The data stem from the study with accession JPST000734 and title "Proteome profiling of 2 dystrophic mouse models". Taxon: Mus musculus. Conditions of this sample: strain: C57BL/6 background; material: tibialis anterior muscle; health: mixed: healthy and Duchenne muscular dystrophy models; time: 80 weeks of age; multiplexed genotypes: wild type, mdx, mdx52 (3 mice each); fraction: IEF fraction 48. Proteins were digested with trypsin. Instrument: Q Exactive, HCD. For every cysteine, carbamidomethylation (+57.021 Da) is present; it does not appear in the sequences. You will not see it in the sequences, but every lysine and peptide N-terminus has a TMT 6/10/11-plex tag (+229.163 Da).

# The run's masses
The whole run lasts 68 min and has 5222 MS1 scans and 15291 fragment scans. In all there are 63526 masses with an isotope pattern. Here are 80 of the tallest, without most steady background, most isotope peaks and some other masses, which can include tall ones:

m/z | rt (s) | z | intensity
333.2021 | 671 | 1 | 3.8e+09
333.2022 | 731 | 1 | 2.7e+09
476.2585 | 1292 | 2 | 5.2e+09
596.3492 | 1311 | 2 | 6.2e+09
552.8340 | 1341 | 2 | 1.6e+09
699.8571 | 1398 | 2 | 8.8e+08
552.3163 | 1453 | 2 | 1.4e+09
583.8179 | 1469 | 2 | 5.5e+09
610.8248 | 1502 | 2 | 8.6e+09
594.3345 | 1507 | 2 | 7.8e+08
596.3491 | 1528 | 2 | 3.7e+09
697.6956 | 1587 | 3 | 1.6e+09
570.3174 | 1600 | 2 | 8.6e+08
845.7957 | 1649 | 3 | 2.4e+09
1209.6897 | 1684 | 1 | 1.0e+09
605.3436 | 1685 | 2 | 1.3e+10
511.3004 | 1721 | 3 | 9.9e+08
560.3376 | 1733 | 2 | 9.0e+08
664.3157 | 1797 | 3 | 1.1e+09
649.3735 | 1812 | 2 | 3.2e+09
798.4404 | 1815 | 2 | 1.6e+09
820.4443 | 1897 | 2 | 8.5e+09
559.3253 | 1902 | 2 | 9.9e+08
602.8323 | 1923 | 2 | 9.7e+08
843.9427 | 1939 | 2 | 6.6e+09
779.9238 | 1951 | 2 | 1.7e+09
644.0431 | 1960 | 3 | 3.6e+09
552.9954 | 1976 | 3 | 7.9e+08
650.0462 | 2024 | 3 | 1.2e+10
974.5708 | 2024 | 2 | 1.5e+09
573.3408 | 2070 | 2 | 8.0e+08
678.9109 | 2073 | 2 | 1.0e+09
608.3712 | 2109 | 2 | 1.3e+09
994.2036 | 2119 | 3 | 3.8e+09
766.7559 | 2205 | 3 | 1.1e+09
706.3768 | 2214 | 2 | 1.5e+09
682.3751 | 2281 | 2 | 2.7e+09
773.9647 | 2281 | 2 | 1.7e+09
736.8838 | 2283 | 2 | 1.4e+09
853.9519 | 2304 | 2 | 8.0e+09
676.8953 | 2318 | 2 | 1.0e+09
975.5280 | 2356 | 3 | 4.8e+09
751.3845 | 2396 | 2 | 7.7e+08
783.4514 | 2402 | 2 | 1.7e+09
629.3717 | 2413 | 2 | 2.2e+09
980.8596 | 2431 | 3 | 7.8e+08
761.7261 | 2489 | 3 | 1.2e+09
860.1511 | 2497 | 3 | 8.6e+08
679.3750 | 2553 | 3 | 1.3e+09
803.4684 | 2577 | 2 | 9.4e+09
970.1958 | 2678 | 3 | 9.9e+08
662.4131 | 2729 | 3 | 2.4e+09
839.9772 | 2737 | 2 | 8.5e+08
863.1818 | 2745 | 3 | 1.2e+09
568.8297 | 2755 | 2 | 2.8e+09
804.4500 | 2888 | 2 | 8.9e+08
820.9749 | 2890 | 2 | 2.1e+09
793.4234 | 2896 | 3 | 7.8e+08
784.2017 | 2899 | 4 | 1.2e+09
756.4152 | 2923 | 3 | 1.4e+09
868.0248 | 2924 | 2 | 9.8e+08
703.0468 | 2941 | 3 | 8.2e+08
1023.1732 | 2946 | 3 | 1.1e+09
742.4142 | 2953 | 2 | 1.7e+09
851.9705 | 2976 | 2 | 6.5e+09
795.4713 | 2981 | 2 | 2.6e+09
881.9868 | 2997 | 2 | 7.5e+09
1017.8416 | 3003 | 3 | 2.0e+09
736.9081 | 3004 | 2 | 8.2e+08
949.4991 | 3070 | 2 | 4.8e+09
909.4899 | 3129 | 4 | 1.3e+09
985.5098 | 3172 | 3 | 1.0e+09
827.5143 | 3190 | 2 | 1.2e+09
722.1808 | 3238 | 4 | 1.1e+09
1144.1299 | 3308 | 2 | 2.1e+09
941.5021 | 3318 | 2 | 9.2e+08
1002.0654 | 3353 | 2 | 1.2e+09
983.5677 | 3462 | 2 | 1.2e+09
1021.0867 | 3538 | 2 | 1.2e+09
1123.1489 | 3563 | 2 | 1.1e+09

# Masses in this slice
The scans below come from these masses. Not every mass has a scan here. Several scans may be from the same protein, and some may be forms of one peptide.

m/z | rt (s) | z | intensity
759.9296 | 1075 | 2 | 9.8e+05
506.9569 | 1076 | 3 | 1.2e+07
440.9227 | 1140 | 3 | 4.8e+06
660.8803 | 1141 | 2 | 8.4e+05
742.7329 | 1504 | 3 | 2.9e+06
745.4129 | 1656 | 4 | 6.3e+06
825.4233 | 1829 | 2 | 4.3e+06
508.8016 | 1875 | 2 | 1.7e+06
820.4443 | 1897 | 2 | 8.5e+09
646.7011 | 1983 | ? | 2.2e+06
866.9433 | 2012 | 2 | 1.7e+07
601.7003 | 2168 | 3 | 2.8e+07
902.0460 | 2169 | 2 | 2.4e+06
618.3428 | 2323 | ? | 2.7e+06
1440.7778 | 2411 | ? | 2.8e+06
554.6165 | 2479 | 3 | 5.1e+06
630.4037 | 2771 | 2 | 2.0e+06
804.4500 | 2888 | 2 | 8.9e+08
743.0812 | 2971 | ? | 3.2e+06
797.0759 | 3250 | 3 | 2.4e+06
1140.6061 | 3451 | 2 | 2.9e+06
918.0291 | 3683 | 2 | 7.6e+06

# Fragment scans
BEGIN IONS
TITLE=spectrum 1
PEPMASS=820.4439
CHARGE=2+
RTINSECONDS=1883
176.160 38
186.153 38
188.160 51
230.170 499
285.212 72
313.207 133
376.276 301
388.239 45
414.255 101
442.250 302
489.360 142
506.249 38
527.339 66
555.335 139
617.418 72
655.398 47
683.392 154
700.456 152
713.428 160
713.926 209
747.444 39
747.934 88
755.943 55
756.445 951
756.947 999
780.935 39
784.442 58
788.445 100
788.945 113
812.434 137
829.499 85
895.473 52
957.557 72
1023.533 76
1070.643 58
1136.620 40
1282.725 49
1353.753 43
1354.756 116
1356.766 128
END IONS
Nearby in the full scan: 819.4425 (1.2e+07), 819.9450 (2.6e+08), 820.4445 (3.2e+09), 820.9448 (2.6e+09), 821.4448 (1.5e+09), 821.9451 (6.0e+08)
ID: M[Oxidation]ELQEM[Oxidation]QLK
Chance of being right: 90%
Peak labels: 230.170 -> intact tag, 376.276 -> y1, 442.250 -> b2-CH4SO, 489.360 -> y2, 506.249 -> b2, 555.335 -> b3-CH4SO, 617.418 -> y3, 683.392 -> b4-CH4SO, 700.456 -> y4-CH4SO, 788.445 -> parent-CH4SO^2+, 788.945 -> parent-CH4SO^2+ M+1, 812.434 -> b5-CH4SO, 829.499 -> y5-CH4SO, 957.557 -> y6-CH4SO, 1070.643 -> y7-CH4SO

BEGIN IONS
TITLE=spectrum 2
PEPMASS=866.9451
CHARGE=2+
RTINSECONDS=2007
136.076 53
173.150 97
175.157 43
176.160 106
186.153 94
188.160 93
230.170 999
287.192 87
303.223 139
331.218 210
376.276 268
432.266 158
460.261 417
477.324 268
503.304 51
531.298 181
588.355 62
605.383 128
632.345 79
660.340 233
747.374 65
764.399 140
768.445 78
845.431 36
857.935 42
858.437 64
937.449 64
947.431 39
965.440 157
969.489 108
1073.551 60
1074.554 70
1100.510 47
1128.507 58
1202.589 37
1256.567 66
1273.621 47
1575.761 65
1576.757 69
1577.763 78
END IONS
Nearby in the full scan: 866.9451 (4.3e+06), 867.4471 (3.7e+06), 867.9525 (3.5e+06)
ID: TEAESGLLFYM[Oxidation]AR
Chance of being right: 90%
Peak labels: 136.076 -> immonium Y, 230.170 -> intact tag, 303.223 -> a1, 331.218 -> b1, 432.266 -> a2, 460.261 -> b2, 503.304 -> a3, 531.298 -> b3, 632.345 -> a4, 660.340 -> b4, 747.374 -> b5, 857.935 -> parent-H2O^2+, 858.437 -> parent-NH3^2+, 969.489 -> y8-NH3, 1073.551 -> y9, 1074.554 -> y9 M+1, 1202.589 -> y10, 1273.621 -> y11

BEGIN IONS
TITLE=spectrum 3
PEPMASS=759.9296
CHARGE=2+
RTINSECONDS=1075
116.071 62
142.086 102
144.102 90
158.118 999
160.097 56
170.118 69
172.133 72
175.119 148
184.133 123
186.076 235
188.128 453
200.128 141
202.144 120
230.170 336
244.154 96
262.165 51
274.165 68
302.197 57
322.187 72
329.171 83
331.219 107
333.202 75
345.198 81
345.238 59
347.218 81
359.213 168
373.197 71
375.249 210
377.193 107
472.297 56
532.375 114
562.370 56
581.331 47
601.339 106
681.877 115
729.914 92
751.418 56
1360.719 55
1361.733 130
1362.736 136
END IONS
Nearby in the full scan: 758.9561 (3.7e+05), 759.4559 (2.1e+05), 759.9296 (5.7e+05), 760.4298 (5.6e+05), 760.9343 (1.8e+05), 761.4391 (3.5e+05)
ID: ELEEQEKR
Chance of being right: 90%
Peak labels: 175.119 -> y1, 230.170 -> intact tag, 331.219 -> a1, 359.213 -> b1, 472.297 -> b2, 532.375 -> y2, 601.339 -> b3, 751.418 -> parent-NH3^2+

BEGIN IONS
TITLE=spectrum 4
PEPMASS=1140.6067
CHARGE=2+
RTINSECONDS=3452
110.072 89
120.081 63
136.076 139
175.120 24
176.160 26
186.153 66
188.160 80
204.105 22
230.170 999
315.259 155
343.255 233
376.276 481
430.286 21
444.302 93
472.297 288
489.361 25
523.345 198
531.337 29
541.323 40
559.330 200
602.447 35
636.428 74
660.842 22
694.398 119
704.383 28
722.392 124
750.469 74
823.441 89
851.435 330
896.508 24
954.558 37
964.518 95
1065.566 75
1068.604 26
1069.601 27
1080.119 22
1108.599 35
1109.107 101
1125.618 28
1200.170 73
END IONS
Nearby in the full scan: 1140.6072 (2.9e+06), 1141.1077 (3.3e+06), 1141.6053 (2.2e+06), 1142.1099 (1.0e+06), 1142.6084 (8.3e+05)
ID: LESYEITM[Oxidation]NGFNLFK
Chance of being right: 99%
Peak labels: 120.081 -> immonium F, 136.076 -> immonium Y, 230.170 -> intact tag, 315.259 -> a1, 343.255 -> b1, 376.276 -> y1, 444.302 -> a2, 472.297 -> b2, 523.345 -> y2, 531.337 -> a3, 541.323 -> b3-H2O, 559.330 -> b3, 636.428 -> y3, 694.398 -> a4, 704.383 -> b4-H2O, 722.392 -> b4, 750.469 -> y4, 823.441 -> a5, 851.435 -> b5, 954.558 -> y6, 964.518 -> b6, 1065.566 -> b7, 1068.604 -> y7, 1069.601 -> y7 M+1, 1108.599 -> parent-CH4SO^2+

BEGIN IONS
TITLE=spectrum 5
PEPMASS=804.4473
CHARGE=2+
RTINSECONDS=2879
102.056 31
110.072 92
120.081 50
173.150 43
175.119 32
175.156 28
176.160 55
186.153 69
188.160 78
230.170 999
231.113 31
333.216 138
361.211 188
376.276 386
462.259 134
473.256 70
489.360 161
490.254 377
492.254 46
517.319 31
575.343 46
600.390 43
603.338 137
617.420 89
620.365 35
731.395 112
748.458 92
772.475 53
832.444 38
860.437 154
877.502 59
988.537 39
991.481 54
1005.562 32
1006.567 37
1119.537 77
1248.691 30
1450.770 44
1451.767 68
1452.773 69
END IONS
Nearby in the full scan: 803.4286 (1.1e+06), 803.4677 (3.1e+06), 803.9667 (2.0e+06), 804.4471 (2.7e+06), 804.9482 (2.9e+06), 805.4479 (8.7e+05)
Against scan 1, this peptide measures about 31.99 Da lighter. Recurring here: scan 1's y1, y2 and y3.
ID: MELQEMQLK
Chance of being right: 99%
Peak labels: 102.056 -> immonium E, 230.170 -> intact tag, 333.216 -> a1, 361.211 -> b1, 376.276 -> y1, 462.259 -> a2, 489.360 -> y2, 490.254 -> b2, 575.343 -> a3, 600.390 -> y3-NH3, 603.338 -> b3, 617.420 -> y3, 731.395 -> b4, 748.458 -> y4, 832.444 -> a5, 860.437 -> b5, 877.502 -> y5, 988.537 -> y6-NH3, 991.481 -> b6, 1005.562 -> y6, 1006.567 -> y6 M+1, 1119.537 -> b7

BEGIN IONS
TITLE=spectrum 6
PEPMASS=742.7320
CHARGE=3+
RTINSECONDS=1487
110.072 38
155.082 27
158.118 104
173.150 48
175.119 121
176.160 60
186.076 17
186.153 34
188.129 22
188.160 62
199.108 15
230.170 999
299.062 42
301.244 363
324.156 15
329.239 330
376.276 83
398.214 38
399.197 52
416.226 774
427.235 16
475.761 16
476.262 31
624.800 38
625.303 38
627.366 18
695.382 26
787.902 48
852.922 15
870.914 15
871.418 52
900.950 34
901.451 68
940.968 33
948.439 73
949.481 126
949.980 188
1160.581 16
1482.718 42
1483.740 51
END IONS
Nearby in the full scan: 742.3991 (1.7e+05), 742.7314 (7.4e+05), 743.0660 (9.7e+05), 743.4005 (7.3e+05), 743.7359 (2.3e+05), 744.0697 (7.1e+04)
ID: VPPEGPKDTASSAN[Deamidated]GPSR
Chance of being right: 90%
Peak labels: 155.082 -> internal GP, 175.119 -> y1, 230.170 -> intact tag, 301.244 -> a1, 324.156 -> internal PPE, 329.239 -> b1, 398.214 -> y4-H2O, 399.197 -> y4-NH3, 416.226 -> y4, 627.366 -> internal GPKD, 787.902 -> y14^2+, 900.950 -> y16^2+, 901.451 -> y16^2+ M+1, 940.968 -> y17-NH3^2+, 948.439 -> y10, 949.481 -> y17^2+, 949.980 -> y17^2+ M+1

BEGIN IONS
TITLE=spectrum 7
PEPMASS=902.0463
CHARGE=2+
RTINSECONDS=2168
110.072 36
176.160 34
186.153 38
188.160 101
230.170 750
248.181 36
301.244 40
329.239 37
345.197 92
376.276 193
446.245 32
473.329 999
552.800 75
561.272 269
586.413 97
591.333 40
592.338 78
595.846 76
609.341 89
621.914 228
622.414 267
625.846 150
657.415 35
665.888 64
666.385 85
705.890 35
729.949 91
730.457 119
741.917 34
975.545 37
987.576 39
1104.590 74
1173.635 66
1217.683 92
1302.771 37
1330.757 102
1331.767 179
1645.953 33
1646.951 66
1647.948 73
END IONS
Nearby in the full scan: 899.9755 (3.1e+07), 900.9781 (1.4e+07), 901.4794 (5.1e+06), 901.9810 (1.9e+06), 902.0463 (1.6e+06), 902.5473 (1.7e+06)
ID: DTDGKELLPK
Chance of being right: 99%
Peak labels: 230.170 -> intact tag, 345.197 -> b1, 376.276 -> y1, 446.245 -> b2, 473.329 -> y2, 552.800 -> b6^2+, 561.272 -> b3, 586.413 -> y3, 609.341 -> b7^2+, 621.914 -> y7^2+, 622.414 -> y7^2+ M+1, 657.415 -> internal GKEL, 665.888 -> b8^2+, 666.385 -> b8^2+ M+1, 729.949 -> y9^2+, 730.457 -> y9^2+ M+1, 975.545 -> b5, 1104.590 -> b6, 1217.683 -> b7, 1302.771 -> a8, 1330.757 -> b8

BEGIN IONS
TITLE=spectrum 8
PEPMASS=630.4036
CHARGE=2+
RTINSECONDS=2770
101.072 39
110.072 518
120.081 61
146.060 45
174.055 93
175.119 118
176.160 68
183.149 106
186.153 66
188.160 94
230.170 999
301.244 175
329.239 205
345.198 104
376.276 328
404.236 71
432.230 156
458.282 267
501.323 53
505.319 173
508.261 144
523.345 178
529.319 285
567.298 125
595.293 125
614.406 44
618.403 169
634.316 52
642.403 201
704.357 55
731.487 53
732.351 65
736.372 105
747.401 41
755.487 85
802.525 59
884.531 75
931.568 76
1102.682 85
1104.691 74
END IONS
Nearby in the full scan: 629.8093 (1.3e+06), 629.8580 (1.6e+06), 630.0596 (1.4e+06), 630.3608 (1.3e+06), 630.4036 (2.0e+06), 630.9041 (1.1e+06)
ID: VEAILEK
Chance of being right: 99%
Peak labels: 230.170 -> intact tag, 301.244 -> a1, 329.239 -> b1, 376.276 -> y1, 458.282 -> b2, 501.323 -> a3, 505.319 -> y2, 529.319 -> b3, 614.406 -> a4, 618.403 -> y3, 642.403 -> b4, 731.487 -> y4, 755.487 -> b5, 802.525 -> y5, 884.531 -> b6, 931.568 -> y6

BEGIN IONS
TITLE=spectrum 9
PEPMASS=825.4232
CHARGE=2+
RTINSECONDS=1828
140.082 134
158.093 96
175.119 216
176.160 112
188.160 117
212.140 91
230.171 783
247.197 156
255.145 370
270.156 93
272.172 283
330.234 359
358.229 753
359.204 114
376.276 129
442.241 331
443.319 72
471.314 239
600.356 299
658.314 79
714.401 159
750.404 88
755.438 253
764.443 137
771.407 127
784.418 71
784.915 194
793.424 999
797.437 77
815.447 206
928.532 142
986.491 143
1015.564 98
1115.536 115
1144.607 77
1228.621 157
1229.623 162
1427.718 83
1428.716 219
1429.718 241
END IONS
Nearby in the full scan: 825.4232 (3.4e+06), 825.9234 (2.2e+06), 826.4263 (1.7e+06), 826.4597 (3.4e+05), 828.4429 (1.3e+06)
ID: QLENTISEM[Oxidation]SPR
Chance of being right: 99%
Peak labels: 158.093 -> y1-NH3, 175.119 -> y1, 230.171 -> intact tag, 255.145 -> y2-NH3, 272.172 -> y2, 330.234 -> a1, 358.229 -> b1, 359.204 -> y3, 442.241 -> y4-CH4SO, 443.319 -> a2, 471.314 -> b2, 600.356 -> b3, 658.314 -> y6-CH4SO, 714.401 -> b4, 793.424 -> parent-CH4SO^2+, 797.437 -> b5-H2O, 815.447 -> b5, 928.532 -> b6, 986.491 -> y9-CH4SO, 1015.564 -> b7, 1115.536 -> y10-CH4SO, 1144.607 -> b8, 1228.621 -> y11-CH4SO, 1229.623 -> y11-CH4SO M+1

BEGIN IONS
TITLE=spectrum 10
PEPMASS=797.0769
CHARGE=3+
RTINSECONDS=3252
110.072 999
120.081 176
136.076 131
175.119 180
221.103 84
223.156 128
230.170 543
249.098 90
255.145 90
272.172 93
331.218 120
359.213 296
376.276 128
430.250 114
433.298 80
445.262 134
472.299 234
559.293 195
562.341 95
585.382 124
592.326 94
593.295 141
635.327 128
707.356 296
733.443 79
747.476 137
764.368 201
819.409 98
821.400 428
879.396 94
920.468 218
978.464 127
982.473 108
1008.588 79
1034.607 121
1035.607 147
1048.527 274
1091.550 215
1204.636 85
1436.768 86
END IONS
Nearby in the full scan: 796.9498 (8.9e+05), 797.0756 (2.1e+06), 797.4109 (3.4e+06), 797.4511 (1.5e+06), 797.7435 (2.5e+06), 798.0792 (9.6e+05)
ID: NTFDNVQHIIVDEAQNFR
Chance of being right: 98%
Peak labels: 110.072 -> immonium H, 120.081 -> immonium F, 175.119 -> y1, 230.170 -> intact tag, 445.262 -> b2, 592.326 -> b3, 593.295 -> b8^2+, 635.327 -> y5, 707.356 -> b4, 764.368 -> y6, 821.400 -> b5, 879.396 -> y7, 920.468 -> b6, 978.464 -> y8, 1048.527 -> b7, 1091.550 -> y9, 1204.636 -> y10
Looks chimeric with: EAEPYYLLLPR, charge 2, m/z 796.95; its peaks: 272.172 -> y2, 430.250 -> b2, 559.293 -> b3, 819.409 -> b5, 982.473 -> b6, 1034.607 -> y8

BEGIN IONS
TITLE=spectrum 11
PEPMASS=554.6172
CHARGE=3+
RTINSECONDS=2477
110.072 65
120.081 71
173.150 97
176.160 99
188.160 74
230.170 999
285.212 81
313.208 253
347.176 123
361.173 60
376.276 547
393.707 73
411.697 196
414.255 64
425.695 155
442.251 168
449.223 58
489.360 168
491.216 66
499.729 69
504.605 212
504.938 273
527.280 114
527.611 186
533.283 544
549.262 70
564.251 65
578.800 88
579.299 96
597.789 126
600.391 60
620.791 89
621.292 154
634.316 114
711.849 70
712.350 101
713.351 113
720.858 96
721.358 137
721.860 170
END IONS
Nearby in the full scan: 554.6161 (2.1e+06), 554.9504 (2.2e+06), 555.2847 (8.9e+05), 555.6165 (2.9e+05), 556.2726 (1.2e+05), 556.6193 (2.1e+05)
ID: M[Oxidation]ELQEMQLK with a calcium ion in place of two protons (+37.947 Da) (unlocalised)
Chance of being right: 25%
Alternatives: MELQEM[Oxidation]QLK with a calcium ion in place of two protons (+37.947 Da); the site is not settled 10%
Peak labels, assuming the first: 230.170 -> intact tag, 376.276 -> y1, 442.251 -> b2-CH4SO, 449.223 -> y5-H2O^2+, 489.360 -> y2, 533.283 -> parent-CH4SO^3+, 578.800 -> y7^2+, 579.299 -> y7^2+ M+1, 600.391 -> y3-NH3, 634.316 -> y8-H2O^2+

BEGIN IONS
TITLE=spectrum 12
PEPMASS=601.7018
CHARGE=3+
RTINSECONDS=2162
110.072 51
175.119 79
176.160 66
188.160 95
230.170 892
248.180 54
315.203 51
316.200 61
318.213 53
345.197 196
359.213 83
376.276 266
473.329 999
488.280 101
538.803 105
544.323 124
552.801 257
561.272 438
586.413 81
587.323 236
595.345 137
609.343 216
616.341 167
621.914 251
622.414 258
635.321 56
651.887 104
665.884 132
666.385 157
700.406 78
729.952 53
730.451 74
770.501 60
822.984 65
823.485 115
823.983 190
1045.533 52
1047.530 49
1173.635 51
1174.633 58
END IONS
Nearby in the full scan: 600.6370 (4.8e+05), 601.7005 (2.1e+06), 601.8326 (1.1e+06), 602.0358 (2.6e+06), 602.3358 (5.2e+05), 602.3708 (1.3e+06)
Same neutral mass as scan 7, at another charge and at about the same time. Shared peaks include scan 7's b6^2+, b7^2+, b8^2+, y1, y2, y3, y7^2+ and y9^2+.
ID: DTDGKELLPK
Chance of being right: 99%
Peak labels: 230.170 -> intact tag, 345.197 -> b1, 376.276 -> y1, 473.329 -> y2, 488.280 -> b5^2+, 552.801 -> b6^2+, 561.272 -> b3, 586.413 -> y3, 609.343 -> b7^2+, 621.914 -> y7^2+, 622.414 -> y7^2+ M+1, 665.884 -> b8^2+, 666.385 -> b8^2+ M+1, 729.952 -> y9^2+, 730.451 -> y9^2+ M+1

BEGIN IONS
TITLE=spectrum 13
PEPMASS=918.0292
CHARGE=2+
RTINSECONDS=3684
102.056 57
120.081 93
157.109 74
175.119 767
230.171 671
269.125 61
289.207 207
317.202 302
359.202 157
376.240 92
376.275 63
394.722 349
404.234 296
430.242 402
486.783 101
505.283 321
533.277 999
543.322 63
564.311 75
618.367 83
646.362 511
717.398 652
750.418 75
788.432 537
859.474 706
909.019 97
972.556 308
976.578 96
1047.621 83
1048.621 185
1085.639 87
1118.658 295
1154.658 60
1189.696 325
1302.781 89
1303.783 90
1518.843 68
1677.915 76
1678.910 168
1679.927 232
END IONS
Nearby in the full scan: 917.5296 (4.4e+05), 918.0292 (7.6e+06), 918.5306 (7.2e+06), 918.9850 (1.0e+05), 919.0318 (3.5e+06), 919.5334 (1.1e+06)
ID: SSELAAALLSVFLER
Chance of being right: 99%
Peak labels: 102.056 -> immonium E, 120.081 -> immonium F, 157.109 -> y1-H2O, 175.119 -> y1, 230.171 -> intact tag, 289.207 -> a1, 317.202 -> b1, 376.240 -> a2, 404.234 -> b2, 505.283 -> a3, 533.277 -> b3, 564.311 -> y4, 618.367 -> a4, 646.362 -> b4, 717.398 -> b5, 750.418 -> y6, 788.432 -> b6, 859.474 -> b7, 909.019 -> parent-H2O^2+, 972.556 -> b8, 976.578 -> y8, 1047.621 -> y9, 1085.639 -> b9, 1118.658 -> y10, 1154.658 -> b10-H2O, 1189.696 -> y11, 1302.781 -> y12, 1303.783 -> y12 M+1, 1518.843 -> y14

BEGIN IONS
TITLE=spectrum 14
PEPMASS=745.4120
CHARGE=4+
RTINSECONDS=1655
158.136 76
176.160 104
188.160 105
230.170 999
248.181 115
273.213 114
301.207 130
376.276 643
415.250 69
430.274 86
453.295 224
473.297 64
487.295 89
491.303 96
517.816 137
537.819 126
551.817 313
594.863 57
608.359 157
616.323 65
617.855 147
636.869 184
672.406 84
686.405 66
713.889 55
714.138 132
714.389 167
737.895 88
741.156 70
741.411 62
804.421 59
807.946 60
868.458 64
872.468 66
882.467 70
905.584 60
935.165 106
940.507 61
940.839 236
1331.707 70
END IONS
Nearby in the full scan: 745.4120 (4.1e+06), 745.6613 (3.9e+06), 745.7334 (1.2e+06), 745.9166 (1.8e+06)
ID: ANSNKELGVDQEAEEGKDK selected as M+1
Chance of being right: 99%
Peak labels: 230.170 -> intact tag, 273.213 -> a1, 301.207 -> b1, 376.276 -> y1, 415.250 -> b2, 453.295 -> y4^2+, 473.297 -> y2-H2O, 487.295 -> b5^2+, 491.303 -> y2, 517.816 -> y5^2+, 551.817 -> b6^2+, 608.359 -> b7^2+, 616.323 -> b4, 617.855 -> y7^2+, 636.869 -> b8^2+, 686.405 -> b9^2+, 737.895 -> y9-NH3^2+, 807.946 -> b11^2+, 872.468 -> b12^2+, 905.584 -> y4

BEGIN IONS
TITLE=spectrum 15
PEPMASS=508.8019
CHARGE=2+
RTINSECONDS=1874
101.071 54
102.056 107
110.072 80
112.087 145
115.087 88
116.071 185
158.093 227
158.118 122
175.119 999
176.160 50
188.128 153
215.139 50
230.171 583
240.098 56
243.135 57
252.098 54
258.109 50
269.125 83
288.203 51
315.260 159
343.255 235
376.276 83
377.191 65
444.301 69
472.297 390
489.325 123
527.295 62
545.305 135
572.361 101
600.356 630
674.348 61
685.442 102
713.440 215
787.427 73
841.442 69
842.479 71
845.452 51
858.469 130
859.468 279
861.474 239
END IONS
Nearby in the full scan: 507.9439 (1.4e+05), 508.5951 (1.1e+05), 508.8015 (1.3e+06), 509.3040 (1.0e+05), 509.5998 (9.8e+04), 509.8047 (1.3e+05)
ID: IEAGIER
Chance of being right: 95%
Peak labels: 102.056 -> immonium E, 112.087 -> immonium R-NH3, 158.093 -> y1-NH3, 175.119 -> y1, 215.139 -> internal IE-CO, 230.171 -> intact tag, 240.098 -> internal EAG-H2O, 243.135 -> internal IE, 258.109 -> internal EAG, 315.260 -> a1, 343.255 -> b1, 444.301 -> a2, 472.297 -> b2, 527.295 -> y5-H2O, 545.305 -> y5, 572.361 -> a4, 600.356 -> b4, 674.348 -> y6, 685.442 -> a5, 713.440 -> b5, 842.479 -> b6

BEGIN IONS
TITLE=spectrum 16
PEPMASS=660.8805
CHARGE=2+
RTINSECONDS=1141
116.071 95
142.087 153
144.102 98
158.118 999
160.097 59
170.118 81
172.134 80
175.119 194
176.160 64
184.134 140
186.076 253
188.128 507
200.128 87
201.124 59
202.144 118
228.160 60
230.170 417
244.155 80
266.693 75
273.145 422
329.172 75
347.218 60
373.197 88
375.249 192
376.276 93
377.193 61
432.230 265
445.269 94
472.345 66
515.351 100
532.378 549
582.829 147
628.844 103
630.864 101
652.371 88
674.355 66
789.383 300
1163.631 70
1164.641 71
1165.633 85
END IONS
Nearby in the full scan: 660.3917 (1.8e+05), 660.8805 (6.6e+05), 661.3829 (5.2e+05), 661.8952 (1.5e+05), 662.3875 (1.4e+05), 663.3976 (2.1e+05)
ID: SDLEDKR
Chance of being right: 95%
Peak labels: 175.119 -> y1, 230.170 -> intact tag, 432.230 -> b2, 445.269 -> y5^2+, 515.351 -> y2-NH3, 532.378 -> y2, 652.371 -> parent-NH3^2+, 674.355 -> b4, 789.383 -> b5

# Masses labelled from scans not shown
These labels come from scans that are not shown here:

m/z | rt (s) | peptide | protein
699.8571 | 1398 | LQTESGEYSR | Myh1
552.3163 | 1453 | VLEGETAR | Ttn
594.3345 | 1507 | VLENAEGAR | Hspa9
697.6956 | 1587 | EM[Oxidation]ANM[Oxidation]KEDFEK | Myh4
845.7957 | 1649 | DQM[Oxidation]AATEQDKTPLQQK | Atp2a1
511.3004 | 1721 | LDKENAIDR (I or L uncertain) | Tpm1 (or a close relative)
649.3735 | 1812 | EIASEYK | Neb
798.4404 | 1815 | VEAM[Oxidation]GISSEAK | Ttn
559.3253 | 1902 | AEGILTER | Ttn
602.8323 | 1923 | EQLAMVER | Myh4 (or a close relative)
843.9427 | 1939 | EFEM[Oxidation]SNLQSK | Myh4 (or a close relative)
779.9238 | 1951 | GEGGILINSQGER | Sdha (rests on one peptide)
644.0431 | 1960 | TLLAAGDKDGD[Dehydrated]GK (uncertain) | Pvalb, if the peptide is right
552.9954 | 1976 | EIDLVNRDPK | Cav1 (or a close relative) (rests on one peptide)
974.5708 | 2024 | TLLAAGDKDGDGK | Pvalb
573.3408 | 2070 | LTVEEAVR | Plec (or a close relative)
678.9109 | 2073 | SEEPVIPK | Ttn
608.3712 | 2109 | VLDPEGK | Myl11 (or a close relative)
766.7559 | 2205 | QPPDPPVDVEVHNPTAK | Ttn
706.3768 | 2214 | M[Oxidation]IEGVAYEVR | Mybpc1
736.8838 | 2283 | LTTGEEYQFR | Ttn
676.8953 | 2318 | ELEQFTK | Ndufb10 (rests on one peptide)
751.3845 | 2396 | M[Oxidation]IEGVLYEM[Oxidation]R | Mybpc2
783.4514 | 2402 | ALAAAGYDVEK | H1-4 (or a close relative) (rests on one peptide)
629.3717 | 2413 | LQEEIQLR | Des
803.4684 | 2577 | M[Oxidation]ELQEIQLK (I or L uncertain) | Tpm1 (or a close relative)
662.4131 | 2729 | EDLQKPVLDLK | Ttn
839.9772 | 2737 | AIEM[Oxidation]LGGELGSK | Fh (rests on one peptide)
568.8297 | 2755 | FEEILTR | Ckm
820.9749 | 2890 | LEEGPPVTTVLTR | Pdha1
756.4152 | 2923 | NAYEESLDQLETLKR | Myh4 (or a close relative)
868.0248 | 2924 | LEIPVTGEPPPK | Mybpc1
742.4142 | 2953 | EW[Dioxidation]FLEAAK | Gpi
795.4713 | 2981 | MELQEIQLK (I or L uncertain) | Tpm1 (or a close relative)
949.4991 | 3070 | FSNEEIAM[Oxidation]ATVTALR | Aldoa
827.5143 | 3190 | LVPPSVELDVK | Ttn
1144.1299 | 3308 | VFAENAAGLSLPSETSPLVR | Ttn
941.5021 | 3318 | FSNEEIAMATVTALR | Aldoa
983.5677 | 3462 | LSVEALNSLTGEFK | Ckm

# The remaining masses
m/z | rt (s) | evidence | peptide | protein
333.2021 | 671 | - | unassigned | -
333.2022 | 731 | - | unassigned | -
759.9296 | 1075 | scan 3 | ELEEQEKR | Usp47
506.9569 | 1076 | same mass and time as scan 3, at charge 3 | ELEEQEKR | Usp47
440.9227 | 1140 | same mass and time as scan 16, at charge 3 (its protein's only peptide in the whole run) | SDLEDKR | Dnah12 (or a close relative) (rests on one peptide)
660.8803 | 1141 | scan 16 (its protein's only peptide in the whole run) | SDLEDKR | Dnah12 (or a close relative) (rests on one peptide)
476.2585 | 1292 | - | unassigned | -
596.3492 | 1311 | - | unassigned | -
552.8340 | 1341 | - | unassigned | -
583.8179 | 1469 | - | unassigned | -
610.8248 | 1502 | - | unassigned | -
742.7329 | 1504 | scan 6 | VPPEGPKDTASSAN[Deamidated]GPSR | Bag3
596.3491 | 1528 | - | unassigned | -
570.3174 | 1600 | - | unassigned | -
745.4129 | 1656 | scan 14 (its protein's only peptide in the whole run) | ANSNKELGVDQEAEEGKDK selected as M+1 | Capn3 (rests on one peptide)
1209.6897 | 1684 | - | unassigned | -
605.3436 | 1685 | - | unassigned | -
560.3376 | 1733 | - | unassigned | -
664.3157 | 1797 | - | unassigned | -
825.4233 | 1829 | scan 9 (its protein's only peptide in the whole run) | QLENTISEM[Oxidation]SPR | Skt (rests on one peptide)
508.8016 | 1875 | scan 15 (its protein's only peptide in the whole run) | IEAGIER | Gng7 (rests on one peptide)
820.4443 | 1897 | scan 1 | M[Oxidation]ELQEM[Oxidation]QLK | Tpm2
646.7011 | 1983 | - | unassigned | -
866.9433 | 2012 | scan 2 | TEAESGLLFYM[Oxidation]AR | Lama2
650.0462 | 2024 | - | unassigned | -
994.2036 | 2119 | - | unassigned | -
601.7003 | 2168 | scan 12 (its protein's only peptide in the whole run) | DTDGKELLPK | Pgd (rests on one peptide)
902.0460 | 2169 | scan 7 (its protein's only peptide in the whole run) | DTDGKELLPK | Pgd (rests on one peptide)
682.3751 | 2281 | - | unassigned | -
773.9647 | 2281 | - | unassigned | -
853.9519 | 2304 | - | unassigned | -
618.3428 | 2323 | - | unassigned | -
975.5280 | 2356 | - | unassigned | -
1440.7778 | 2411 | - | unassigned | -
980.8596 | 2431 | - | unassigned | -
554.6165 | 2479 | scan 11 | M[Oxidation]ELQEMQLK + a calcium ion in place of two protons (+37.947 Da) (site open) (only a guess) | Tpm2, if the peptide is right
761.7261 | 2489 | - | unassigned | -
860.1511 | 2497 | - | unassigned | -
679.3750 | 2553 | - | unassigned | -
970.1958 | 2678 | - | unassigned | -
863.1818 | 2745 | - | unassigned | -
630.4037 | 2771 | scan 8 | VEAILEK | Bag3
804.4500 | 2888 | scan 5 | MELQEMQLK | Tpm2
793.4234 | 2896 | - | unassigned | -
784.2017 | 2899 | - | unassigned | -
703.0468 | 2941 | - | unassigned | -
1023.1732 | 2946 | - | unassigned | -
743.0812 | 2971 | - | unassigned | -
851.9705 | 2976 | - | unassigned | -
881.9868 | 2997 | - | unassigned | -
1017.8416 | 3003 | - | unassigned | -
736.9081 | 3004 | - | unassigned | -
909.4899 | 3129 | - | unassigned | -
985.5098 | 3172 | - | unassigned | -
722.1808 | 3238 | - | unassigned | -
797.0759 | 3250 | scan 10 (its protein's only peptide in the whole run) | NTFDNVQHIIVDEAQNFR | Slfn5 (rests on one peptide)
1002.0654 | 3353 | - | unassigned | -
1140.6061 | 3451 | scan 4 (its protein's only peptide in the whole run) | LESYEITM[Oxidation]NGFNLFK | Usp24 (rests on one peptide)
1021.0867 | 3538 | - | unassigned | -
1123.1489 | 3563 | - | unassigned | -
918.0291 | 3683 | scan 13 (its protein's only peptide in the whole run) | SSELAAALLSVFLER | Esyt1 (rests on one peptide)

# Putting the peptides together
- Scans 6 and 8: 2 peptides of BAG family molecular chaperone regulator 3 (Bag3, Q9JLV1). These scans cover residues 56-73 and 430-436 of its 577 residues.